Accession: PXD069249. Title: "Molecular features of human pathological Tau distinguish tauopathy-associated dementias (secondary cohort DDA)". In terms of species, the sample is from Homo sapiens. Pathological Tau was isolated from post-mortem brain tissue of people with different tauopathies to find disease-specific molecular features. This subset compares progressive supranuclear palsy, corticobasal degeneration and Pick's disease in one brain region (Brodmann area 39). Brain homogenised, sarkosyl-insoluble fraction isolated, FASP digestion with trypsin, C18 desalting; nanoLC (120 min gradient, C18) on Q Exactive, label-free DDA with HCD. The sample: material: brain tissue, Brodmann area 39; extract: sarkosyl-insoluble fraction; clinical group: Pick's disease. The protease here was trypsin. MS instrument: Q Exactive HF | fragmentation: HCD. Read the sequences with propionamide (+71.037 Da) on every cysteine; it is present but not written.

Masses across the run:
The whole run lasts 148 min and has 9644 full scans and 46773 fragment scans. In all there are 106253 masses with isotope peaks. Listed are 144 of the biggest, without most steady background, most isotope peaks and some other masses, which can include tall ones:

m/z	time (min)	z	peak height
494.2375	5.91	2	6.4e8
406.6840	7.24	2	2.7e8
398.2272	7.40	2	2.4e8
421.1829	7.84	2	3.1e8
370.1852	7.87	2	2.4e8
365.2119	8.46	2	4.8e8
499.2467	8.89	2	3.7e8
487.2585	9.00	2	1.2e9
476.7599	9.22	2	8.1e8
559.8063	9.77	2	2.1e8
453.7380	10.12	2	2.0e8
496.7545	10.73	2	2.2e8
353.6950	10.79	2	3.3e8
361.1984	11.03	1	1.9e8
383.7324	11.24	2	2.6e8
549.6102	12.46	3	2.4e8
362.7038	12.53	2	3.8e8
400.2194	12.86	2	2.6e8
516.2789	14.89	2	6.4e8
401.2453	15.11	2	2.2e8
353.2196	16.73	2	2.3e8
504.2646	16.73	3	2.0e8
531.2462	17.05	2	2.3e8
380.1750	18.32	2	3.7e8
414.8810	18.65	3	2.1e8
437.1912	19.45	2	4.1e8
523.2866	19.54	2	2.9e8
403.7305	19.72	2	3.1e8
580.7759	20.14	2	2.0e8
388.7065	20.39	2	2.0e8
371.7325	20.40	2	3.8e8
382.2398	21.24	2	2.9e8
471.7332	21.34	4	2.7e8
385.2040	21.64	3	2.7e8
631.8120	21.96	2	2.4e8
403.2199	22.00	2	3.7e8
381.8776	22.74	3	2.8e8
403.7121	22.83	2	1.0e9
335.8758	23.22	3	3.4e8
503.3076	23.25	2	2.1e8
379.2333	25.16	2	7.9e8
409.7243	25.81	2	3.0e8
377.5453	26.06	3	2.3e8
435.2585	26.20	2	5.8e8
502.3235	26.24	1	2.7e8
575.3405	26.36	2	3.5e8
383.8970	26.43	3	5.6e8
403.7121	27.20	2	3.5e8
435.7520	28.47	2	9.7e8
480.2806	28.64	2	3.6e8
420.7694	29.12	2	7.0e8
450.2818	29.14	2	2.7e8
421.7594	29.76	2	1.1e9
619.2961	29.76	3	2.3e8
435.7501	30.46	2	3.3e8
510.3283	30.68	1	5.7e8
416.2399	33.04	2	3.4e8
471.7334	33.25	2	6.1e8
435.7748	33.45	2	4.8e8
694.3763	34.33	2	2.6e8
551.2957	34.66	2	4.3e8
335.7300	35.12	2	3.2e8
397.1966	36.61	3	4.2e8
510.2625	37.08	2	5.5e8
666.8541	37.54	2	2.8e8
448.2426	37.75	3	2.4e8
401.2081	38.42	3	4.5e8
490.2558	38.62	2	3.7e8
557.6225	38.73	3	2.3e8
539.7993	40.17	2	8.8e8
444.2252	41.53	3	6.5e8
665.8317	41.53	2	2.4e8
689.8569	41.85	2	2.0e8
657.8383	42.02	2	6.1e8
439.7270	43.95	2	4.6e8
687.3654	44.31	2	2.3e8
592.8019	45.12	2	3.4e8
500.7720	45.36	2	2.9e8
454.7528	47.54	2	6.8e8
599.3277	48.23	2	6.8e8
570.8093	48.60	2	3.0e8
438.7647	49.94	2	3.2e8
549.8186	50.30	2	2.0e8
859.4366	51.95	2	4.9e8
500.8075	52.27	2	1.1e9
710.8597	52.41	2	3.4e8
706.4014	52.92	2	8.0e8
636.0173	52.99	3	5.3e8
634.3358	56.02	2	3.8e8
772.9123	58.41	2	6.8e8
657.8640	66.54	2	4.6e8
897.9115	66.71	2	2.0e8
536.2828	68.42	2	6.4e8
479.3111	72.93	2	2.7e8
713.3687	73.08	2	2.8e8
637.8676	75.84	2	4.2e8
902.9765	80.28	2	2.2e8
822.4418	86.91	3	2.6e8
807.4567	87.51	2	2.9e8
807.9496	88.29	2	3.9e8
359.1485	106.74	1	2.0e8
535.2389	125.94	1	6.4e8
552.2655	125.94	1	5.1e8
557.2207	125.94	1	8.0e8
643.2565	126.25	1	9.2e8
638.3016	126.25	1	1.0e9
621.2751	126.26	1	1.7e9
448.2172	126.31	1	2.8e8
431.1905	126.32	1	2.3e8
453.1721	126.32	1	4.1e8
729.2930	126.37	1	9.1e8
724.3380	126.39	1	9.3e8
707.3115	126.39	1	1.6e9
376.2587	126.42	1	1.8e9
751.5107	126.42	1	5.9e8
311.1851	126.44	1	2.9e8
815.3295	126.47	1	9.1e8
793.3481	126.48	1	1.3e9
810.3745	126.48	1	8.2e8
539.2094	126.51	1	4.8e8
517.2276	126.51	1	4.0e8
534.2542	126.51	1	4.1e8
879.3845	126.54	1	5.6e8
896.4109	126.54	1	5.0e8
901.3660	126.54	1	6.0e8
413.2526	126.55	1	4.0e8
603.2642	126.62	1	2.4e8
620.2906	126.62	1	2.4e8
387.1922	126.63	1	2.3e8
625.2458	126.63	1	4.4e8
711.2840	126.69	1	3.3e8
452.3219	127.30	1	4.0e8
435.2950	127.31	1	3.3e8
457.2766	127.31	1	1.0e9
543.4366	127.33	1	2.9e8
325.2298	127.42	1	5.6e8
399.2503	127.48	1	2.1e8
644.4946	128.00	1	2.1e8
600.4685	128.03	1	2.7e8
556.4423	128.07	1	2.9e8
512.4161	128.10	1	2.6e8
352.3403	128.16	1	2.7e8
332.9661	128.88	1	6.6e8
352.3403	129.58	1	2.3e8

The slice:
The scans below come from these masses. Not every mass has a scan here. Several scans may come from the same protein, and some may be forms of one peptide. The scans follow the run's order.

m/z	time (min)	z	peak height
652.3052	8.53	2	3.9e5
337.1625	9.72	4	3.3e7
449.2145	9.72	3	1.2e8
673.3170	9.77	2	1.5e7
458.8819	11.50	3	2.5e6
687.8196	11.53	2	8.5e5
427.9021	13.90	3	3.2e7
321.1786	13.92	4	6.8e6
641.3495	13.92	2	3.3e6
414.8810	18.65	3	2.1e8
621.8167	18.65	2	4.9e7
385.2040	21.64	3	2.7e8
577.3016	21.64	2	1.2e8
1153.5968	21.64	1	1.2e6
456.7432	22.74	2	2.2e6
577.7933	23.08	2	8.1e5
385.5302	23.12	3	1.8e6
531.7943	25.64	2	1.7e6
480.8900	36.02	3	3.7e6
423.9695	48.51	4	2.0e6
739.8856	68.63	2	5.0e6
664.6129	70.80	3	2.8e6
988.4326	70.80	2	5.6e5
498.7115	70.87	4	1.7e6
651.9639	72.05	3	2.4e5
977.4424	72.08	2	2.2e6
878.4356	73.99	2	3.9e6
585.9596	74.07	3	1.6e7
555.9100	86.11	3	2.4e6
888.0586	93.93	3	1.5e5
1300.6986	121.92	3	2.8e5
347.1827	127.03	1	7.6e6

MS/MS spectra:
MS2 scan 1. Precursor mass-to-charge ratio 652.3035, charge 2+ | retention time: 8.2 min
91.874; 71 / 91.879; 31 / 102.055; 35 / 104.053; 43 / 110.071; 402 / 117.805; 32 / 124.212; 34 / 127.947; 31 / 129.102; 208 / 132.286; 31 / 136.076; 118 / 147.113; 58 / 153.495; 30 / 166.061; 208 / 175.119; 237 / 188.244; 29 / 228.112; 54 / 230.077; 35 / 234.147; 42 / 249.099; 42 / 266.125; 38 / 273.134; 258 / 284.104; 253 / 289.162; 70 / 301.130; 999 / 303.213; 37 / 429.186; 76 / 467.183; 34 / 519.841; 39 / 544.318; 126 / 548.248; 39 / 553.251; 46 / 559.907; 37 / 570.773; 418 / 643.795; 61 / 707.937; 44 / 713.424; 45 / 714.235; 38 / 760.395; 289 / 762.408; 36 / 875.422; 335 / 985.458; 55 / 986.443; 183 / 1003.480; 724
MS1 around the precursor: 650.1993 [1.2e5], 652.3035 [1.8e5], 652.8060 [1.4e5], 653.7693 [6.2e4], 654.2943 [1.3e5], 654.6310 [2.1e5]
Call: YHQDSEAAINR 99%
Fragment matches: 301.130 [b2] | 1003.480 [y9] | 570.773 [y10++] | 110.071 [imm(H)] | 875.422 [y8] | 760.395 [y7] | 273.134 [a2] | 175.119 [y1] | 544.318 [y5] | 136.076 [imm(Y)] | 429.186 [b3] | 289.162 [y2] | 643.795 [precursor-NH3++] | 266.125 [internal-HQ] | 102.055 [imm(E)]

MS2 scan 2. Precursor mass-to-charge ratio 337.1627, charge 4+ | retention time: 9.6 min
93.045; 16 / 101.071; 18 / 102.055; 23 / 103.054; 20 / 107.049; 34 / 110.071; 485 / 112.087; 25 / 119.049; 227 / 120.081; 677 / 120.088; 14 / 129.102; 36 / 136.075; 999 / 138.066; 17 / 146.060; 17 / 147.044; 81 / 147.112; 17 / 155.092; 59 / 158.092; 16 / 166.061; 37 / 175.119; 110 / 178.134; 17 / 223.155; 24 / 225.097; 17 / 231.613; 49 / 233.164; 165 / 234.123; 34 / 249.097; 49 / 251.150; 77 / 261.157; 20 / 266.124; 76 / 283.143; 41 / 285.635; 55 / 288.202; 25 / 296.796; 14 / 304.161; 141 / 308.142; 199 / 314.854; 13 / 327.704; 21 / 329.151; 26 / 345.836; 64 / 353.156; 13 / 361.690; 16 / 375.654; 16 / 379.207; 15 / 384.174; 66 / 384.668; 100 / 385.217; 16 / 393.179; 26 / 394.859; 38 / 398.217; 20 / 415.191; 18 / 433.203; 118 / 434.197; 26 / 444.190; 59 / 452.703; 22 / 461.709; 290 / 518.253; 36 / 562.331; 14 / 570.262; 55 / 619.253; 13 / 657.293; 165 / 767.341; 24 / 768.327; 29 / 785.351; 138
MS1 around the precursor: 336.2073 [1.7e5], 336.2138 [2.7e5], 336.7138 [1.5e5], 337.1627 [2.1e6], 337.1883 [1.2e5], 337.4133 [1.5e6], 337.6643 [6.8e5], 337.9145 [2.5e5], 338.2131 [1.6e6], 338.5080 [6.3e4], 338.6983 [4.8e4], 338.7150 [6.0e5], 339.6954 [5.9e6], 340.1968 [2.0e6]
Call: YFLHQSHEER 99%
Fragment matches: 136.075 [imm(Y)] | 120.081 [imm(F)] | 110.071 [imm(H)] | 461.709 [y7++] | 308.142 [y7+++] | 657.293 [y5] | 233.164 [internal-FL-CO] | 304.161 [y2] | 785.351 [y6] | 433.203 [y3] | 175.119 [y1] | 384.668 [y6-NH3++] | 251.150 [internal-LH] | 266.124 [internal-HQ] | 384.174 [y6-H2O++] | 345.836 [y8+++] | 285.635 [y4++] | 570.262 [y4] | 283.143 [a2] | 394.859 [y9+++] | 518.253 [y8++] | 768.327 [y6-NH3] | 329.151 [y5++] | 393.179 [y6++] | 112.087 [imm(R-NH3)] | 767.341 [y6-H2O] | 223.155 [internal-LH-CO] | 102.055 [imm(E)] | 452.703 [y7-H2O++] | 261.157 [internal-FL] | 398.217 [internal-FLH] | 101.071 [imm(Q)] | 415.191 [y3-H2O] | 225.097 [internal-SH] | 158.092 [y1-NH3] | 379.207 [internal-LHQ] | 353.156 [internal-HQS]

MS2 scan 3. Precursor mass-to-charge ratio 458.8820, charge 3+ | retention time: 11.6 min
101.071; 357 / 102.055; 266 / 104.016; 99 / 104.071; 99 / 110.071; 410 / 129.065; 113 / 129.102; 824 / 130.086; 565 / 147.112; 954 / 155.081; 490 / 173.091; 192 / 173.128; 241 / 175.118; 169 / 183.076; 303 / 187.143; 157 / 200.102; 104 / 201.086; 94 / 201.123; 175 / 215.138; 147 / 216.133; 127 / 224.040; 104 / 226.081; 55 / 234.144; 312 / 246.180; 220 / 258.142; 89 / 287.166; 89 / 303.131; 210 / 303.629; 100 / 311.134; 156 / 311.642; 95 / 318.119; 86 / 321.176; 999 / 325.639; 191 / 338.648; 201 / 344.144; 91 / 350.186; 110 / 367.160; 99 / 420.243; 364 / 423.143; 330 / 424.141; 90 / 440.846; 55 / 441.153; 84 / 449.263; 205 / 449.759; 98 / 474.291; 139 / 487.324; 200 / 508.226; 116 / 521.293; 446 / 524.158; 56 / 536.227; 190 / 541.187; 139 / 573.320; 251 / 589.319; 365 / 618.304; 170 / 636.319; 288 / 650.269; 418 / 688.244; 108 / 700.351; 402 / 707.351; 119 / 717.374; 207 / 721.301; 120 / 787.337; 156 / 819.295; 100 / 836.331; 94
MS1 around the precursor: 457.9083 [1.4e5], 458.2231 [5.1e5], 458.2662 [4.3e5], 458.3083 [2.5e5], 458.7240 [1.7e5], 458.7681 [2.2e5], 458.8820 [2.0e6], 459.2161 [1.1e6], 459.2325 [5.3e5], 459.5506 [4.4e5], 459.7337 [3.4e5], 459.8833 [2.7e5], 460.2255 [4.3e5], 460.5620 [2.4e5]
Call: ECHLNADTVSSK 99%
Fragment matches: 321.176 [y3] | 147.112 [y1] | 129.102 [y1-H2O] | 130.086 [y1-NH3] | 521.293 [y5] | 650.269 [b5-H2O] | 110.071 [imm(H)] | 420.243 [y4] | 423.143 [b3-H2O] | 234.144 [y2] | 636.319 [y6] | 102.055 [a1] | 173.128 [internal-TV-CO] | 325.639 [b5-H2O++] | 536.227 [b4-H2O] | 201.123 [internal-TV] | 618.304 [y6-H2O] | 216.133 [y2-H2O] | 721.301 [b6-H2O] | 707.351 [y7] | 836.331 [b7-H2O] | 441.153 [b3]

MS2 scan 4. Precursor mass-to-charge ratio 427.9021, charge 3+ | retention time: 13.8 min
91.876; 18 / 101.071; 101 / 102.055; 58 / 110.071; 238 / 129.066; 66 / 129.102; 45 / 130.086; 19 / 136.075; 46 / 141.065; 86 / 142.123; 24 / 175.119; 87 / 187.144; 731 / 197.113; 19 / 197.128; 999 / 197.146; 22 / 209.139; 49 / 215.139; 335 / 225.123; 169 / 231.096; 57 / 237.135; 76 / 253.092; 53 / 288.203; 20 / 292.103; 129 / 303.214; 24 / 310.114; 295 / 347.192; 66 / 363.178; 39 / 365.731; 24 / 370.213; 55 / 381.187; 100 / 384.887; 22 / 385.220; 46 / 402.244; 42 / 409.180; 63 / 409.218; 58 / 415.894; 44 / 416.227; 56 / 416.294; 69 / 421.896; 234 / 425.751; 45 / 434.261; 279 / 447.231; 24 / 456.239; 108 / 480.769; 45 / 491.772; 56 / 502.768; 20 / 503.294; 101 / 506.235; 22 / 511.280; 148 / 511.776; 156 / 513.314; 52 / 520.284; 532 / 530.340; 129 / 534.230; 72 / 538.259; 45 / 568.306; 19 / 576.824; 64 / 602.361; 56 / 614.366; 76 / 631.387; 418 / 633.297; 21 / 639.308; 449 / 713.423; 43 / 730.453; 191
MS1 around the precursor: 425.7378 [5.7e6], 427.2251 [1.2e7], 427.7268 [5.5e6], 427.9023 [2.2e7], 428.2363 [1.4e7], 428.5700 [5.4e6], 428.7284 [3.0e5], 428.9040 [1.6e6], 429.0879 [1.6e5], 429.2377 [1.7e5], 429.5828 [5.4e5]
Call: ELGDHVTNLRK 99%
Fragment matches: 520.284 [y9++] | 631.387 [y5] | 215.139 [a2] | 310.114 [internal-GDH] | 434.261 [y7++] | 110.071 [imm(H)] | 421.896 [precursor-H2O+++] | 730.453 [y6] | 225.123 [b2-H2O] | 511.776 [y9-NH3++] | 511.280 [y9-H2O++] | 530.340 [y4] | 614.366 [y5-NH3] | 237.135 [internal-HV] | 534.230 [b5-H2O] | 416.294 [y3] | 347.192 [y9+++] | 576.824 [y10++] | 409.180 [internal-GDHV] | 102.055 [a1] | 491.772 [y8++] | 253.092 [internal-DH] | 513.314 [y4-NH3] | 209.139 [internal-HV-CO] | 129.102 [y1-H2O] | 425.751 [y7-NH3++] | 713.423 [y6-NH3] | 365.731 [y6++] | 303.214 [y2] | 384.887 [y10+++] | 633.297 [b6-H2O] | 130.086 [y1-NH3]

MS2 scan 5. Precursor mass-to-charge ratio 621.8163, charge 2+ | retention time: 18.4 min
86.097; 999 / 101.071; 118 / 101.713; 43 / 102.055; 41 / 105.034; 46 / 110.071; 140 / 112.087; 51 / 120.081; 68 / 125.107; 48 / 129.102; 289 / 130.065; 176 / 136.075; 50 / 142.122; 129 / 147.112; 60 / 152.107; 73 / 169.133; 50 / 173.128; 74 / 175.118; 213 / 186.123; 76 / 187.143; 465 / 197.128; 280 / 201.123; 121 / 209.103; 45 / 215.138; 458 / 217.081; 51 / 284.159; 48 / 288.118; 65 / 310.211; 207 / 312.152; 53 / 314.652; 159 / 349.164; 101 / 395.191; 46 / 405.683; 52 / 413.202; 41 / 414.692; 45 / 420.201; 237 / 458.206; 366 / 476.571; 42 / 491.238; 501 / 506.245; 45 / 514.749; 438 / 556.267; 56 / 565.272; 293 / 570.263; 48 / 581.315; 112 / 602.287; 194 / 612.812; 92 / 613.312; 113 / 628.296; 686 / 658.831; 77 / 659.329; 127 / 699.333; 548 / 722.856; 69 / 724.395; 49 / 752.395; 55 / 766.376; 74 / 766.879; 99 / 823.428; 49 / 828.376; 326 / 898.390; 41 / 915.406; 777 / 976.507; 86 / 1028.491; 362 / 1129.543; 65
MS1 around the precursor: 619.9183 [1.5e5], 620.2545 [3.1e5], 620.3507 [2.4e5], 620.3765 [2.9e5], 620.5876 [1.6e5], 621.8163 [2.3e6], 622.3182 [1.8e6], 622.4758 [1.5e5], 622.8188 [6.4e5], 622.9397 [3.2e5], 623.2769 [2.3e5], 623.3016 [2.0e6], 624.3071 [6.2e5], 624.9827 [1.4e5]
Call: LTLSEAHAACR 99%
Fragment matches: 86.097 [imm(L/I)] | 915.406 [y8] | 628.296 [y5] | 699.333 [y6] | 491.238 [y4] | 187.143 [a2] | 215.138 [b2] | 514.749 [y9++] | 458.206 [y8++] | 1028.491 [y9] | 828.376 [y7] | 565.272 [y10++] | 197.128 [b2-H2O] | 420.201 [y3] | 175.118 [y1] | 310.211 [b3-H2O] | 314.652 [y5++] | 110.071 [imm(H)] | 201.123 [internal-LS] | 613.312 [precursor-H2O++ isotope] | 349.164 [y2] | 612.812 [precursor-H2O++] | 173.128 [internal-LS-CO] | 1129.543 [y10] | 288.118 [internal-SEA] | 556.267 [y10-H2O++] | 752.395 [b7] | 405.683 [y7-H2O++] | 217.081 [internal-SE] | 112.087 [imm(R-NH3)] | 823.428 [b8] | 724.395 [a7] | 209.103 [internal-AH] | 414.692 [y7++] | 102.055 [imm(E)]

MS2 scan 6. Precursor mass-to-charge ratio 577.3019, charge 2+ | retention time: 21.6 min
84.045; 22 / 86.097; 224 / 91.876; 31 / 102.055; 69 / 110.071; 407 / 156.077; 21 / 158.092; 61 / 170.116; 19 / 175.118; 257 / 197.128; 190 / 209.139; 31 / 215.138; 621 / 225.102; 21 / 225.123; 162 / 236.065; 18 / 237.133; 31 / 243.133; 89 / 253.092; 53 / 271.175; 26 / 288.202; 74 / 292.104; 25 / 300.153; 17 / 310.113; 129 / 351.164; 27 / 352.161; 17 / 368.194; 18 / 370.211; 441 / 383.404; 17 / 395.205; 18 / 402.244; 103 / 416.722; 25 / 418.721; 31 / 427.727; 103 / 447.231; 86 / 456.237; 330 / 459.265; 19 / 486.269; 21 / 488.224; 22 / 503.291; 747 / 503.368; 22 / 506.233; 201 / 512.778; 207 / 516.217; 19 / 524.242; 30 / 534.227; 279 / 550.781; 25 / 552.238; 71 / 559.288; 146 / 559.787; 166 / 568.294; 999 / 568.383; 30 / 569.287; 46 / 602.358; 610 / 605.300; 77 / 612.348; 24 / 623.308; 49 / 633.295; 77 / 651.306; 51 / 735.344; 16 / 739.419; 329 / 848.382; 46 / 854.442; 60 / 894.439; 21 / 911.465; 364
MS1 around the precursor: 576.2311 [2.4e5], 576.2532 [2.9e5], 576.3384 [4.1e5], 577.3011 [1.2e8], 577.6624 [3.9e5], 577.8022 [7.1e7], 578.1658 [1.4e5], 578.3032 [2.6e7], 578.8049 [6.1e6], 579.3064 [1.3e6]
Compared with scan 4, the neutral mass is about 128.10 Da lighter. Moved by the same mass: scan 4's y2 to 175.118 (y1 here), y3 to 288.202 (y2 here), y4 to 402.244 (y3 here), y5 to 503.291 (y4 here), y6 to 602.358 (y5 here).
Call: ELGDHVTNLR 99%
Fragment matches: 568.294 [precursor-H2O++] | 503.291 [y4] | 215.138 [a2] | 602.358 [y5] | 370.211 [y6++] | 110.071 [imm(H)] | 911.465 [y8] | 456.237 [y8++] | 739.419 [y6] | 534.227 [b5-H2O] | 175.118 [y1] | 86.097 [imm(L/I)] | 512.778 [y9++] | 225.123 [b2-H2O] | 310.113 [internal-GDH] | 402.244 [y3] | 427.727 [y7++] | 243.133 [b2] | 447.231 [y8-H2O++] | 633.295 [b6-H2O] | 288.202 [y2] | 552.238 [b5] | 102.055 [a1] | 158.092 [y1-NH3] | 854.442 [y7] | 253.092 [internal-DH] | 651.306 [b6] | 623.308 [a6] | 848.382 [b8-H2O] | 237.133 [internal-HV] | 418.721 [y7-H2O++] | 209.139 [internal-HV-CO] | 524.242 [a5] | 271.175 [y2-NH3] | 84.045 [imm(E-H2O)] | 486.269 [y4-NH3] | 894.439 [y8-NH3] | 300.153 [b3] | 352.161 [internal-DHV]

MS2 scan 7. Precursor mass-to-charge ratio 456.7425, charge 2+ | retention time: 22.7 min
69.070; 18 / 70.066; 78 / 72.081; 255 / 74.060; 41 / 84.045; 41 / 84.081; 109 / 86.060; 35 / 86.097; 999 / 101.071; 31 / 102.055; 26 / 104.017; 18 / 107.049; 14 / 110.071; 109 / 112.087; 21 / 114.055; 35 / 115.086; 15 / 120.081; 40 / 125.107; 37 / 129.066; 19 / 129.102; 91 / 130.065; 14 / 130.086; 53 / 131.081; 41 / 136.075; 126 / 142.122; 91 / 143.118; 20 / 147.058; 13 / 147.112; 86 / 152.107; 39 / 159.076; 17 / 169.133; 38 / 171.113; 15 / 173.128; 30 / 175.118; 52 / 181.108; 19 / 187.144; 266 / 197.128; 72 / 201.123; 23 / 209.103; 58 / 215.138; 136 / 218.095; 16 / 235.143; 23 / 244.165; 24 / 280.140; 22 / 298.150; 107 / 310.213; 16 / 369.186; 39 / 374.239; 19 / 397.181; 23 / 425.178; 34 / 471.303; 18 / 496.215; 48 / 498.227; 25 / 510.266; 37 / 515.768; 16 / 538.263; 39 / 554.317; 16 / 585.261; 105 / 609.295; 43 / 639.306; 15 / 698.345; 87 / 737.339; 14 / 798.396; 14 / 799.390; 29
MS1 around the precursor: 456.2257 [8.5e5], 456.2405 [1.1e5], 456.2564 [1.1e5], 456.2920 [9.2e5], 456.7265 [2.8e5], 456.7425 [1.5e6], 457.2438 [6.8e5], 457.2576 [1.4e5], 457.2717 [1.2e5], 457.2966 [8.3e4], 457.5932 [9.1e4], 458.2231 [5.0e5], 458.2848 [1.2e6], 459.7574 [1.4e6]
Compared with scan 5, this peptide measures about 330.15 Da lighter. Recurring here: scan 5's b2. Shifted by that mass: scan 5's y5 to 298.150 (y3 here), y6 to 369.186 (y4 here), y7 to 498.227 (y5 here), y8 to 585.261 (y6 here), y9 to 698.345 (y7 here).
Call: LTLSEAHAA 99%
Fragment matches: 86.097 [imm(L/I)] | 187.144 [a2] | 215.138 [b2] | 110.071 [imm(H)] | 298.150 [y3] | 585.261 [y6] | 698.345 [y7] | 197.128 [b2-H2O] | 209.103 [internal-AH] | 84.045 [imm(E-H2O)] | 74.060 [imm(T)] | 369.186 [y4] | 425.178 [internal-SEAH] | 173.128 [internal-LS-CO] | 799.390 [y8] | 102.055 [imm(E)] | 498.227 [y5] | 201.123 [internal-LS] | 280.140 [y3-H2O] | 181.108 [internal-AH-CO] | 310.213 [b3-H2O]

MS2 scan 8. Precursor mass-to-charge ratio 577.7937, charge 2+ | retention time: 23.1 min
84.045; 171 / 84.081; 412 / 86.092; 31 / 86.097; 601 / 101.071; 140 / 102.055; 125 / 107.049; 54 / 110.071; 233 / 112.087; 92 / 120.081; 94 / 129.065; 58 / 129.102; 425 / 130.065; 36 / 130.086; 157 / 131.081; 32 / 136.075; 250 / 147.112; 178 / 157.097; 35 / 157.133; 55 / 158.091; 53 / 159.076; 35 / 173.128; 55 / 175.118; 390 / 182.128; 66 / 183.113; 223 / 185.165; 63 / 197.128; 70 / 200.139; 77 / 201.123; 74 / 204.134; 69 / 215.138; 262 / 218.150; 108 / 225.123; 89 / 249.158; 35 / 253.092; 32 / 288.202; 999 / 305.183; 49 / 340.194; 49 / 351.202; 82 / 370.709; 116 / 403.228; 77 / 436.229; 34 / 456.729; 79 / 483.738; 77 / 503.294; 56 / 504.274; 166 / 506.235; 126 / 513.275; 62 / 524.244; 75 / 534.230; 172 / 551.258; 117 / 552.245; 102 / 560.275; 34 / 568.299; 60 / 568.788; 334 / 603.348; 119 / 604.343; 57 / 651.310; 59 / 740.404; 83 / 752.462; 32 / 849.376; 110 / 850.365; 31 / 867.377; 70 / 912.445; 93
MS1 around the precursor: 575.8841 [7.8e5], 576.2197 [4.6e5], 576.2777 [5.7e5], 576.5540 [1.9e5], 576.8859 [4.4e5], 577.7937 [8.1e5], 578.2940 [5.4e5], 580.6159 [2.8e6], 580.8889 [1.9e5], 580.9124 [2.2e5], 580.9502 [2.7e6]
Compared with scan 6, this peptide measures about 0.98 Da heavier. Shared peaks include that scan's b5, b6, y1 and y2. Shifted by that mass, divided by the ion's charge: that scan's y3 to 403.228, y4 to 504.274, y5 to 603.348, y6 to 740.404, y6++ to 370.709.
Call: ELGDHVTN[+0.9840]LR 99%
Fragment matches: 288.202 [y2] | 86.097 [imm(L/I)] | 175.118 [y1] | 568.788 [precursor-H2O++] | 215.138 [a2] | 110.071 [imm(H)] | 183.113 [internal-VT-H2O] | 534.230 [b5-H2O] | 84.045 [imm(E-H2O)] | 504.274 [y4] | 102.055 [a1] | 603.348 [y5] | 370.709 [y6++] | 849.376 [b8-H2O] | 552.245 [b5] | 912.445 [y8] | 112.087 [imm(R-NH3)] | 225.123 [b2-H2O] | 740.404 [y6] | 456.729 [y8++] | 403.228 [y3] | 524.244 [a5] | 201.123 [internal-VT] | 867.377 [b8] | 513.275 [y9++] | 651.310 [b6] | 173.128 [internal-VT-CO] | 158.091 [y1-NH3] | 253.092 [internal-DH] | 850.365 [b8-NH3]

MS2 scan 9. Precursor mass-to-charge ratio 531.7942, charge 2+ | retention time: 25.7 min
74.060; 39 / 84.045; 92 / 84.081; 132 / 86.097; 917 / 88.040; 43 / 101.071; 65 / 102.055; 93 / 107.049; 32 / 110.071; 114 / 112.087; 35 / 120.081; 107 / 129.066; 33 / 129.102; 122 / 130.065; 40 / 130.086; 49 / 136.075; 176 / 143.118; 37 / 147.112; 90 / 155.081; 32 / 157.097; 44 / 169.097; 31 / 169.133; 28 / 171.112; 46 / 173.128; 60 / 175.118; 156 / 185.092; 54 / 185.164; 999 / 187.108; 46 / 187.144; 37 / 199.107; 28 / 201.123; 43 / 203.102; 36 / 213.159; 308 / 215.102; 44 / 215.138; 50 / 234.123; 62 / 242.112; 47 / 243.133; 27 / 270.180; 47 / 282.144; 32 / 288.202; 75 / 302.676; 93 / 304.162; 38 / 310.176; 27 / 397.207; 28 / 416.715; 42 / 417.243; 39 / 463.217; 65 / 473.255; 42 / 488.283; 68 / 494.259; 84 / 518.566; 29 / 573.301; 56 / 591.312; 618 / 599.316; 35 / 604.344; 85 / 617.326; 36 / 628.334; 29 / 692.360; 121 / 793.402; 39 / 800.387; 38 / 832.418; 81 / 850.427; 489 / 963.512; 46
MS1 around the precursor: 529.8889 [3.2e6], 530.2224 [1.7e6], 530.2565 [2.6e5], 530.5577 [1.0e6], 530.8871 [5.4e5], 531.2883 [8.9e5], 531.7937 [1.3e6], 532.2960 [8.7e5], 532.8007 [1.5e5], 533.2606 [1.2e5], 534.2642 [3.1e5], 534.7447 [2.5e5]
Call: VLGTTPPSYK 99%
Fragment matches: 185.164 [a2] | 86.097 [imm(L/I)] | 591.312 [y5] | 850.427 [y8] | 213.159 [b2] | 136.075 [imm(Y)] | 84.081 [imm(K-NH3)] | 129.102 [y1-H2O] | 692.360 [y6] | 147.112 [y1] | 494.259 [y4] | 832.418 [y8-H2O] | 573.301 [y5-H2O] | 185.092 [internal-PS] | 130.086 [y1-NH3] | 270.180 [b3] | 963.512 [y9] | 171.112 [internal-LG] | 157.097 [internal-PS-CO] | 473.255 [y9-H2O++] | 416.715 [y8-H2O++] | 74.060 [imm(T)] | 793.402 [y7] | 143.118 [internal-LG-CO] | 203.102 [internal-TT] | 282.144 [internal-PPS] | 397.207 [y3] | 199.107 [internal-TP] | 310.176 [y2]

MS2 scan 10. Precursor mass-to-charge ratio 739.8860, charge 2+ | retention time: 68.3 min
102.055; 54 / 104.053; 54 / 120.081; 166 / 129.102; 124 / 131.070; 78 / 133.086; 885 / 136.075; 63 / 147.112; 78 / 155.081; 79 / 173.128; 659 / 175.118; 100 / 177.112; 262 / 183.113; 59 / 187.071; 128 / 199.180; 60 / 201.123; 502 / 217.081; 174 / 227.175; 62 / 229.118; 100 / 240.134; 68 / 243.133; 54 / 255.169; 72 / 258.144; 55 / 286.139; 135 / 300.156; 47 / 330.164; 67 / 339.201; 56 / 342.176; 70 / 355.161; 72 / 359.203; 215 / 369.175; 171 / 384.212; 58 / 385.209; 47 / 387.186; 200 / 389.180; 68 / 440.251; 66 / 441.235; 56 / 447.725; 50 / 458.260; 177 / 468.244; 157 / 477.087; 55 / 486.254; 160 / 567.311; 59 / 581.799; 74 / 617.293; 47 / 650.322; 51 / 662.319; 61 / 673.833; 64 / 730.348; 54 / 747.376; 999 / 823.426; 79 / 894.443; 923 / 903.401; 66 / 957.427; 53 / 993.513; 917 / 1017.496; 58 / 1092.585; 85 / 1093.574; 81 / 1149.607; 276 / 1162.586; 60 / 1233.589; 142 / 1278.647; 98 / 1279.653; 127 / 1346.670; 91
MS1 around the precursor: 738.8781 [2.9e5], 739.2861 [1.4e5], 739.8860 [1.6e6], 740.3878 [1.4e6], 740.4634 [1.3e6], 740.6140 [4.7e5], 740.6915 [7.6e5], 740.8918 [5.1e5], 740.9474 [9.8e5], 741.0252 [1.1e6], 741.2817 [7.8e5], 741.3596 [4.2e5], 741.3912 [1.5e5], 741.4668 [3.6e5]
Call: SLEGVVFPYQPSR 99%
Fragment matches: 747.376 [y6] | 894.443 [y7] | 993.513 [y8] | 173.128 [a2] | 201.123 [b2] | 1149.607 [y10] | 359.203 [y3] | 387.186 [b4] | 458.260 [a5] | 369.175 [b4-H2O] | 120.081 [imm(F)] | 486.254 [b5] | 468.244 [b5-H2O] | 286.139 [internal-EGV] | 187.071 [internal-EG] | 1279.653 [y11 isotope] | 175.118 [y1] | 1278.647 [y11] | 1092.585 [y9] | 342.176 [y3-NH3] | 389.180 [internal-PYQ] | 330.164 [b3] | 136.075 [imm(Y)] | 567.311 [b6-H2O] | 183.113 [b2-H2O] | 243.133 [internal-LE] | 730.348 [y6-NH3] | 102.055 [imm(E)] | 650.322 [y5] | 447.725 [y7++] | 385.209 [internal-EGVV] | 300.156 [internal-LEG]

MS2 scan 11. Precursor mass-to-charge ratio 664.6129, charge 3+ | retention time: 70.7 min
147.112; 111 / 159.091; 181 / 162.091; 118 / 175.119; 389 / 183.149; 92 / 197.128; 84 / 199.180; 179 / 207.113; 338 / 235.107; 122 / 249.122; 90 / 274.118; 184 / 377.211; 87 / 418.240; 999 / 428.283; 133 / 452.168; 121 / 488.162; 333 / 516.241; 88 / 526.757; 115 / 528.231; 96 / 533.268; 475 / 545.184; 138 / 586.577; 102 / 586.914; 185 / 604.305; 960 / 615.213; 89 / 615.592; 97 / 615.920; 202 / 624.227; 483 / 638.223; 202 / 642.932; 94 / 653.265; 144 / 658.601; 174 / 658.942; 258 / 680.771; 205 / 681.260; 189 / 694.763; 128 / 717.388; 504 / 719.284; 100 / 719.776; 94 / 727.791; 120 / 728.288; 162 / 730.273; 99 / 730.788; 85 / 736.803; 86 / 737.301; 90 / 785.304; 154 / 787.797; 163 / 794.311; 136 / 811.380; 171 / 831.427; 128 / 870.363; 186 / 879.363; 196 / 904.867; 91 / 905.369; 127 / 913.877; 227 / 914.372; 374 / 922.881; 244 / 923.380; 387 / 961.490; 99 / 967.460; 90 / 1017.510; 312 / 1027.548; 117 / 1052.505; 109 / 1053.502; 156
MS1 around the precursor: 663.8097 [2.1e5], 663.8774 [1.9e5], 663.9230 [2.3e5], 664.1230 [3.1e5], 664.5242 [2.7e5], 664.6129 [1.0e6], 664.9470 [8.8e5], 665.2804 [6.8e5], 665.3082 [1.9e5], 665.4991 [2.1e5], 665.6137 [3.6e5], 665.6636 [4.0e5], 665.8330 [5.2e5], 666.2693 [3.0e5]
Call: FSGLDQCDGGWLADGSVR and a calcium ion in place of two protons (+37.947 Da), position not fixed by the fragments 90%
Fragment matches: 418.240 [y4] | 604.305 [y6] | 717.388 [y7] | 533.268 [y5] | 175.119 [y1] | 923.380 [y17++ isotope] | 914.372 [y17-NH3++] | 207.113 [a2] | 1017.510 [y10] | 658.942 [precursor-NH3+++] | 922.881 [y17++] | 913.877 [y17-H2O++] | 879.363 [y16++] | 870.363 [y16-H2O++] | 586.914 [y16+++ isotope] | 274.118 [b3-H2O] | 159.091 [imm(W)] | 785.304 [y14-H2O++] | 794.311 [y14++] | 235.107 [b2] | 586.577 [y16+++] | 615.592 [y17+++] | 516.241 [y5-NH3]

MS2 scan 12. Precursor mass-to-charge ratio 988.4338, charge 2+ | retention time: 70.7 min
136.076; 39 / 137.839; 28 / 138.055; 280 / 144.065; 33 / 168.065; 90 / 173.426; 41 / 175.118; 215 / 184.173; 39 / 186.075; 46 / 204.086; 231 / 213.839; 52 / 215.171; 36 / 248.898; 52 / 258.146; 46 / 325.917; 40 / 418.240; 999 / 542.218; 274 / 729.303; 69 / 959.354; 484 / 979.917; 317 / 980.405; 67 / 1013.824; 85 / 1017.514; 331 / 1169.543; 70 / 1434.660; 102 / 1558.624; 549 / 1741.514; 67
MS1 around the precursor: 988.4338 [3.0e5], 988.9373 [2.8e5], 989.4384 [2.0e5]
Call: FSGLDQCDGGWLADGSVR with a sodium ion in place of a proton (+21.982 Da); the site is not settled 40%
Fragment matches: 418.240 [y4] | 1558.624 [b14] | 959.354 [b8] | 1017.514 [y10] | 979.917 [precursor-NH3++] | 542.218 [b5] | 175.118 [y1] | 1434.660 [y13] | 258.146 [internal-SGL]

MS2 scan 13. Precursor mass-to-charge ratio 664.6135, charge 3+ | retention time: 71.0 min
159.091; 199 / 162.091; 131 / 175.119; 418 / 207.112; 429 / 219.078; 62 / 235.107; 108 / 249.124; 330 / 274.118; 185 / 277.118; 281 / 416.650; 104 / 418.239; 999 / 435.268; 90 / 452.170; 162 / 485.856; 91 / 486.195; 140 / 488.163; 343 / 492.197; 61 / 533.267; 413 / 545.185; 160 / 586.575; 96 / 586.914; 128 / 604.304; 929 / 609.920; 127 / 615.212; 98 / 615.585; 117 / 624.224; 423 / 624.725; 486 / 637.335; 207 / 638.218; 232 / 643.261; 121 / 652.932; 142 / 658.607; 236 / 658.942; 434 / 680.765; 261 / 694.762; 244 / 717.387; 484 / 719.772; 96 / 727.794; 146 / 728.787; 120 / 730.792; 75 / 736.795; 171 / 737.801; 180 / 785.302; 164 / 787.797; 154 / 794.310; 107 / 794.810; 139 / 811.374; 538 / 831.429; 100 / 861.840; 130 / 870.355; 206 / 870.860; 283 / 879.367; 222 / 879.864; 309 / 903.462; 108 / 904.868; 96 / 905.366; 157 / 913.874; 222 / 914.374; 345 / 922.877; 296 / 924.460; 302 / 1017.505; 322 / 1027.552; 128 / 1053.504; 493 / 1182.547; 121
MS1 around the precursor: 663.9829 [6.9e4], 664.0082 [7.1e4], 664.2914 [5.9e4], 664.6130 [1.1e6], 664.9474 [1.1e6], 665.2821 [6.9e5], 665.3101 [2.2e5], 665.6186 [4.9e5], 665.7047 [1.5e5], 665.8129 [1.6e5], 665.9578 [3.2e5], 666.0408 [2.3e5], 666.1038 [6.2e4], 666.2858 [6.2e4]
Same precursor as scan 11 and at about the same time. A modification may sit on another residue here, which would move the fragments between the two sites. Recurring here: that scan's y6, y7, y10, y14++, y16++, y16+++, y17++ and y17+++.
Call: FSGLDQCDGGWLADGSVR plus a calcium ion in place of two protons (+37.947 Da), site not determined 90%
Fragment matches: 418.239 [y4] | 604.304 [y6] | 717.387 [y7] | 658.942 [precursor-H2O+++ isotope] | 207.112 [a2] | 175.119 [y1] | 533.267 [y5] | 914.374 [y17-NH3++] | 1017.505 [y10] | 879.864 [y16++ isotope] | 922.877 [y17++] | 870.860 [y16-H2O++ isotope] | 658.607 [precursor-H2O+++] | 879.367 [y16++] | 913.874 [y17-H2O++] | 870.355 [y16-H2O++] | 159.091 [imm(W)] | 274.118 [b3-H2O] | 736.795 [y13++] | 785.302 [y14-H2O++] | 727.794 [y13-H2O++] | 794.810 [y14++ isotope] | 586.914 [y16+++ isotope] | 615.585 [y17+++] | 235.107 [b2] | 903.462 [y8] | 794.310 [y14++] | 586.575 [y16+++]

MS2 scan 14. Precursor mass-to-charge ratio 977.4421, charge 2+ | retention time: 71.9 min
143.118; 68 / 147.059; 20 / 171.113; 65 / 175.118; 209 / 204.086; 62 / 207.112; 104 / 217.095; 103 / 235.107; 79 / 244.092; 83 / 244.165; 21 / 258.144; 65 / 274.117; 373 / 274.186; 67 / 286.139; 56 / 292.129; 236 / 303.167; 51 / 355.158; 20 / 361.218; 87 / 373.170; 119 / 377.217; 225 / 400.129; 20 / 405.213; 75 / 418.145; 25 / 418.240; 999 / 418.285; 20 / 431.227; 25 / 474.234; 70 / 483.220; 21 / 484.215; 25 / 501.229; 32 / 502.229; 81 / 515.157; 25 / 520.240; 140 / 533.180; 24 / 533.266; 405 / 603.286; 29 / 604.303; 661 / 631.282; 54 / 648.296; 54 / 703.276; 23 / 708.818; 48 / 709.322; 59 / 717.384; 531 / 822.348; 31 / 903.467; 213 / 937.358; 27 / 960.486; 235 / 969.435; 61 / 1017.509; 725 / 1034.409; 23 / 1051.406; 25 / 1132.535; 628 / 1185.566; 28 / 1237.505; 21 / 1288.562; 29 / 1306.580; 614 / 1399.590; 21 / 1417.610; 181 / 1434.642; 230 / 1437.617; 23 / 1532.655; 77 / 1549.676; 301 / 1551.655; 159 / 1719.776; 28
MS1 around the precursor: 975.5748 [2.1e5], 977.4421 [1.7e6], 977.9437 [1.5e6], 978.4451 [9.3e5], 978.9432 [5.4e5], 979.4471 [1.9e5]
Relative to scan 11, this peptide measures about 37.95 Da lighter. The peaks in common include scan 11's b2, y1, y4, y5, y6, y7 and y10.
Call: FSGLDQCDGGWLADGSVR 99%
Fragment matches: 418.240 [y4] | 1017.509 [y10] | 604.303 [y6] | 1132.535 [y11] | 1306.580 [y12] | 717.384 [y7] | 533.266 [y5] | 274.117 [b3-H2O] | 1549.676 [y14] | 292.129 [b3] | 960.486 [y9] | 1434.642 [y13] | 377.217 [a4] | 903.467 [y8] | 175.118 [y1] | 1417.610 [y13-NH3] | 520.240 [b5] | 373.170 [internal-SGLD] | 207.112 [a2] | 217.095 [b2-H2O] | 361.218 [y3] | 244.092 [internal-DQ] | 502.229 [b5-H2O] | 235.107 [b2] | 405.213 [b4] | 143.118 [internal-GL-CO] | 274.186 [y2] | 258.144 [internal-SGL] | 171.113 [internal-GL] | 709.322 [y13-H2O++ isotope] | 286.139 [internal-GLD] | 648.296 [b6] | 708.818 [y13-H2O++] | 822.348 [b7] | 1288.562 [y12-H2O] | 1719.776 [y16] | 1051.406 [b10]

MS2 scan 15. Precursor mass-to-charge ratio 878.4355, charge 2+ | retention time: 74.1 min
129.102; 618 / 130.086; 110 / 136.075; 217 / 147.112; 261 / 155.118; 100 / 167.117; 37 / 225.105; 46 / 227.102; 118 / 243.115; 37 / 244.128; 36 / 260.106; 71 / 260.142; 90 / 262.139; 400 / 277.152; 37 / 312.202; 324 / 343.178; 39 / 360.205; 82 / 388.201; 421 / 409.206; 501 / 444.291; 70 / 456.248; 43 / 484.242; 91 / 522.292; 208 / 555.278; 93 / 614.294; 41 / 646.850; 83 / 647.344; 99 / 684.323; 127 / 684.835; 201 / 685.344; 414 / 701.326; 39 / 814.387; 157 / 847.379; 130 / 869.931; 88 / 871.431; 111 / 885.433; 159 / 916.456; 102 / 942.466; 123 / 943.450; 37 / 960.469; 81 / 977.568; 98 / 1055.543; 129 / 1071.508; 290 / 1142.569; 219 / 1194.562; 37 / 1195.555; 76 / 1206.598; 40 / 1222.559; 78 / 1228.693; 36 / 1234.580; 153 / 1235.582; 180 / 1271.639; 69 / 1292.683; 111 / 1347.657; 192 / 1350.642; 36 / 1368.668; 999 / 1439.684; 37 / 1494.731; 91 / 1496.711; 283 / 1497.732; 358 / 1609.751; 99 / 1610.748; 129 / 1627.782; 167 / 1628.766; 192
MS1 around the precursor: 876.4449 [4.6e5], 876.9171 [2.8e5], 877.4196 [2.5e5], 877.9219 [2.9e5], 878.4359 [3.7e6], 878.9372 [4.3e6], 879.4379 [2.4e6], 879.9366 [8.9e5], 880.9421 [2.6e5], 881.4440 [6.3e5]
Call: KMGAPESGLAEYLFDK 99%
Fragment matches: 1368.668 [y12] | 129.102 [y1-H2O] | 409.206 [y3] | 388.201 [b4] | 685.344 [y5] | 262.139 [y2] | 1071.508 [b11] | 1496.711 [y14] | 147.112 [y1] | 1142.569 [y10] | 136.075 [imm(Y)] | 522.292 [y4] | 684.835 [y12++] | 1347.657 [b13] | 1235.582 [b12 isotope] | 1627.782 [y15] | 885.433 [y7] | 814.387 [y6] | 1234.580 [b12] | 1055.543 [y9] | 1610.748 [y15-NH3] | 942.466 [b10] | 227.102 [internal-PE] | 871.431 [b9] | 130.086 [y1-NH3] | 1609.751 [b15] | 555.278 [internal-PESGLA] | 1494.731 [b14] | 484.242 [internal-PESGL] | 260.142 [b2] | 869.931 [precursor-NH3++] | 360.205 [a4] | 260.106 [internal-MGA] | 614.294 [b6] | 701.326 [b7] | 243.115 [b2-NH3] | 1439.684 [y13] | 277.152 [internal-YL] | 1350.642 [y12-H2O] | 244.128 [y2-H2O]

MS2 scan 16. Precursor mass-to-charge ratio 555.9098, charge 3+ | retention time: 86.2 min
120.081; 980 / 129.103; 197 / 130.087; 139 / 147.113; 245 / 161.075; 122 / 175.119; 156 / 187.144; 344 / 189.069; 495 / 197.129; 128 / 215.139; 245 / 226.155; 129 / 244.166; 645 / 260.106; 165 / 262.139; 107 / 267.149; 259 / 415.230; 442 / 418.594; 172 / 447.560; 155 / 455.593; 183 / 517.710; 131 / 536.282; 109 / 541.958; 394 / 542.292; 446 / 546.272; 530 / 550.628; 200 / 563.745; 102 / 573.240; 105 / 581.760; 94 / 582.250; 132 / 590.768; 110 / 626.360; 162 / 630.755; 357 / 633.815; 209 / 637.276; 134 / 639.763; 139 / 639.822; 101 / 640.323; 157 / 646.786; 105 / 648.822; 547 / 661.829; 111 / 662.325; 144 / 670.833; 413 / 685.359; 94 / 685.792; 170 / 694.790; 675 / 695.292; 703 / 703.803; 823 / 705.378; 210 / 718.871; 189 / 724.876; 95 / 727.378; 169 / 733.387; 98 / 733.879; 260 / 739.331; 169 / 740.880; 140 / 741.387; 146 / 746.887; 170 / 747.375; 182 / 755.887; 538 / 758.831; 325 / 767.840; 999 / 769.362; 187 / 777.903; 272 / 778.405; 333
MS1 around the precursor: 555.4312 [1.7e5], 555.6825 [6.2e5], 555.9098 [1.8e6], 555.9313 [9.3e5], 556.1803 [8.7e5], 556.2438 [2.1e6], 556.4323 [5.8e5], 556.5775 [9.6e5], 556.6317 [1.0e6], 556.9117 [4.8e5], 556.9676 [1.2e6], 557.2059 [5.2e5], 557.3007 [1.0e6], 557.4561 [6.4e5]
Relative to scan 15, this peptide measures about 90.15 Da lighter. The peaks in common include scan 15's y1, y2 and y5.
Call: MGAPESGLAEYLFDK with a calcium ion in place of two protons (+37.947 Da) (unlocalised) 90%
Fragment matches: 767.840 [y14++] | 120.081 [imm(F)] | 703.803 [y12++] | 695.292 [y12-NH3++] | 189.069 [b2] | 758.831 [y14-H2O++] | 147.113 [y1] | 129.103 [y1-H2O] | 739.331 [y13++] | 260.106 [b3] | 130.087 [y1-NH3] | 582.250 [y10-NH3++] | 161.075 [a2] | 590.768 [y10++] | 262.139 [y2] | 573.240 [b6] | 581.760 [y10-H2O++] | 685.359 [y5]

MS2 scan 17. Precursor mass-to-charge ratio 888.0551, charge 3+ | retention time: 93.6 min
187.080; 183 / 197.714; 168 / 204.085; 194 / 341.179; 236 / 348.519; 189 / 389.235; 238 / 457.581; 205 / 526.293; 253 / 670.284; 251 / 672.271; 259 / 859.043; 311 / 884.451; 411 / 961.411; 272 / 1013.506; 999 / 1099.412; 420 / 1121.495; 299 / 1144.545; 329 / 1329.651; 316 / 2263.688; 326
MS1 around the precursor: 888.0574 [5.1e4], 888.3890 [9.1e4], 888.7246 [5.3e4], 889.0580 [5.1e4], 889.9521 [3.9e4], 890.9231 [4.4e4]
Call: KPDCDDWESGLNAM[+15.9949]ECALHLEK 35%; else KPDCDDW[+15.9949]ESGLNAMECALHLEK 20%
The fragments leave the site open.
Fragment matches for the leading candidate: 1013.506 [y8] | 884.451 [y7] | 526.293 [y4] | 389.235 [y3] | 341.179 [b3]

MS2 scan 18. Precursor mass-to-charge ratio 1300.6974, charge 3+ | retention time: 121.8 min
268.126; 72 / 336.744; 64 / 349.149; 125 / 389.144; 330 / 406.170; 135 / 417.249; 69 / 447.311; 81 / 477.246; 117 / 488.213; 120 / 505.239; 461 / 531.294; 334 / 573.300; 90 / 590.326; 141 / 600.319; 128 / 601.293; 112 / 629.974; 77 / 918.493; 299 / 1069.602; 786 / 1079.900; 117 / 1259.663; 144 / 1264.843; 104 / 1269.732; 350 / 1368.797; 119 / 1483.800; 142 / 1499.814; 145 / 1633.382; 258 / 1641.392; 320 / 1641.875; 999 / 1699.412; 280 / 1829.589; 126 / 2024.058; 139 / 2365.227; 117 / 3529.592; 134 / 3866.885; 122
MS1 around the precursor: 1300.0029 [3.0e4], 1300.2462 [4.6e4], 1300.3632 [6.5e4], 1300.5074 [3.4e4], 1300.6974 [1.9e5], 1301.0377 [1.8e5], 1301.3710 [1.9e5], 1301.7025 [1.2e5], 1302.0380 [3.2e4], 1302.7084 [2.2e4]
Call: NSFGVIPSTPLAIHTPLMPN[+0.9840]QSIDVSLPLNTLGPVMK 70%; else NSFGVIPSTPLAIHTPLMPNQ[+0.9840]SIDVSLPLNTLGPVMK 10%
The fragments leave the site open.
Fragment matches for the leading candidate: 1641.875 [y31++] | 1069.602 [y10] | 505.239 [b5] | 1269.732 [y12] | 531.294 [y5] | 389.144 [b4-NH3] | 1633.382 [y31-NH3++] | 1483.800 [y14] | 2024.058 [y19] | 406.170 [b4] | 600.319 [b6-H2O] | 349.149 [b3] | 488.213 [b5-NH3] | 1368.797 [y13] | 477.246 [a5] | 2365.227 [y22] | 601.293 [b6-NH3] | 417.249 [internal-FGVI]

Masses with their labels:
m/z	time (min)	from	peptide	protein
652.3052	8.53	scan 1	YHQDSEAAINR	FTH1
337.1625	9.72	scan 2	YFLHQSHEER	FTH1
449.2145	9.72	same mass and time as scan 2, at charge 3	YFLHQSHEER	FTH1
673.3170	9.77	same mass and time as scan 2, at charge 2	YFLHQSHEER	FTH1
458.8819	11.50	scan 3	ECHLNADTVSSK	AP2B1
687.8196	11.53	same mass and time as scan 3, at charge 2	ECHLNADTVSSK	AP2B1
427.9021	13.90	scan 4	ELGDHVTNLRK	FTH1
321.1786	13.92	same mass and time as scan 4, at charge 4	ELGDHVTNLRK	FTH1
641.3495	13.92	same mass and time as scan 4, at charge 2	ELGDHVTNLRK	FTH1
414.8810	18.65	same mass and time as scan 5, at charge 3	LTLSEAHAACR	HAPLN2
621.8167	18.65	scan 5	LTLSEAHAACR	HAPLN2
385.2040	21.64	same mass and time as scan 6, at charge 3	ELGDHVTNLR	FTH1
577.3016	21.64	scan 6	ELGDHVTNLR	FTH1
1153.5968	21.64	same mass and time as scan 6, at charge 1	ELGDHVTNLR	FTH1
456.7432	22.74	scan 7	LTLSEAHAA	HAPLN2
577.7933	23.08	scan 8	ELGDHVTN[+0.9840]LR	FTH1
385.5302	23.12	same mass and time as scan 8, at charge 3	ELGDHVTN[+0.9840]LR	FTH1
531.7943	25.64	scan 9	VLGTTPPSYK	HAPLN2
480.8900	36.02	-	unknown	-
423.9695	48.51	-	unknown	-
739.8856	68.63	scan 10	SLEGVVFPYQPSR	HAPLN2
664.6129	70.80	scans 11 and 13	FSGLDQCDGGWLADGSVR and a calcium ion in place of two protons (+37.947 Da), position not fixed by the fragments	HAPLN2
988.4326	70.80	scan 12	FSGLDQCDGGWLADGSVR, carrying a sodium ion in place of a proton (+21.982 Da) at an undetermined site (only a guess)	HAPLN2, if the peptide is right
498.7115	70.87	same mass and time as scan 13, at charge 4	FSGLDQCDGGWLADGSVR and a calcium ion in place of two protons (+37.947 Da), position not fixed by the fragments	HAPLN2
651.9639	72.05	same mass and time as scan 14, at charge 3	FSGLDQCDGGWLADGSVR	HAPLN2
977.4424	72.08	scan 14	FSGLDQCDGGWLADGSVR	HAPLN2
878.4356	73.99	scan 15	KMGAPESGLAEYLFDK	FTH1
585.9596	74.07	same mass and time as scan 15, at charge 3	KMGAPESGLAEYLFDK	FTH1
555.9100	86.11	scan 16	MGAPESGLAEYLFDK and a calcium ion in place of two protons (+37.947 Da), position not fixed by the fragments	FTH1
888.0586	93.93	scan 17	KPDCDDWESGLNAM[+15.9949]ECALHLEK (only a guess)	FTH1, if the peptide is right
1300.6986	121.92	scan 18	NSFGVIPSTPLAIHTPLMPN[+0.9840]QSIDVSLPLNTLGPVMK (site uncertain)	AP2B1
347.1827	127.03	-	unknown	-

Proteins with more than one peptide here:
- Scans 1, 2, 4, 6, 8, 15 and 16: 6 peptides of Ferritin heavy chain (FTH1, P02794). These scans cover residues 13-23, 55-64 and 148-173 of its 183 residues. Scan 17 may belong here too.
- Scans 3 and 18: 2 peptides of AP-2 complex subunit beta (AP2B1, P63010). These scans cover residues 760-796 and 856-867 of its 937 residues.
- Scans 5, 7, 9, 10, 11, 13 and 14: 5 peptides of Hyaluronan and proteoglycan link protein 2 (HAPLN2, Q9GZV7). These scans cover residues 58-67, 144-156, 256-266 and 284-301 of its 340 residues. Scan 12 may belong here too.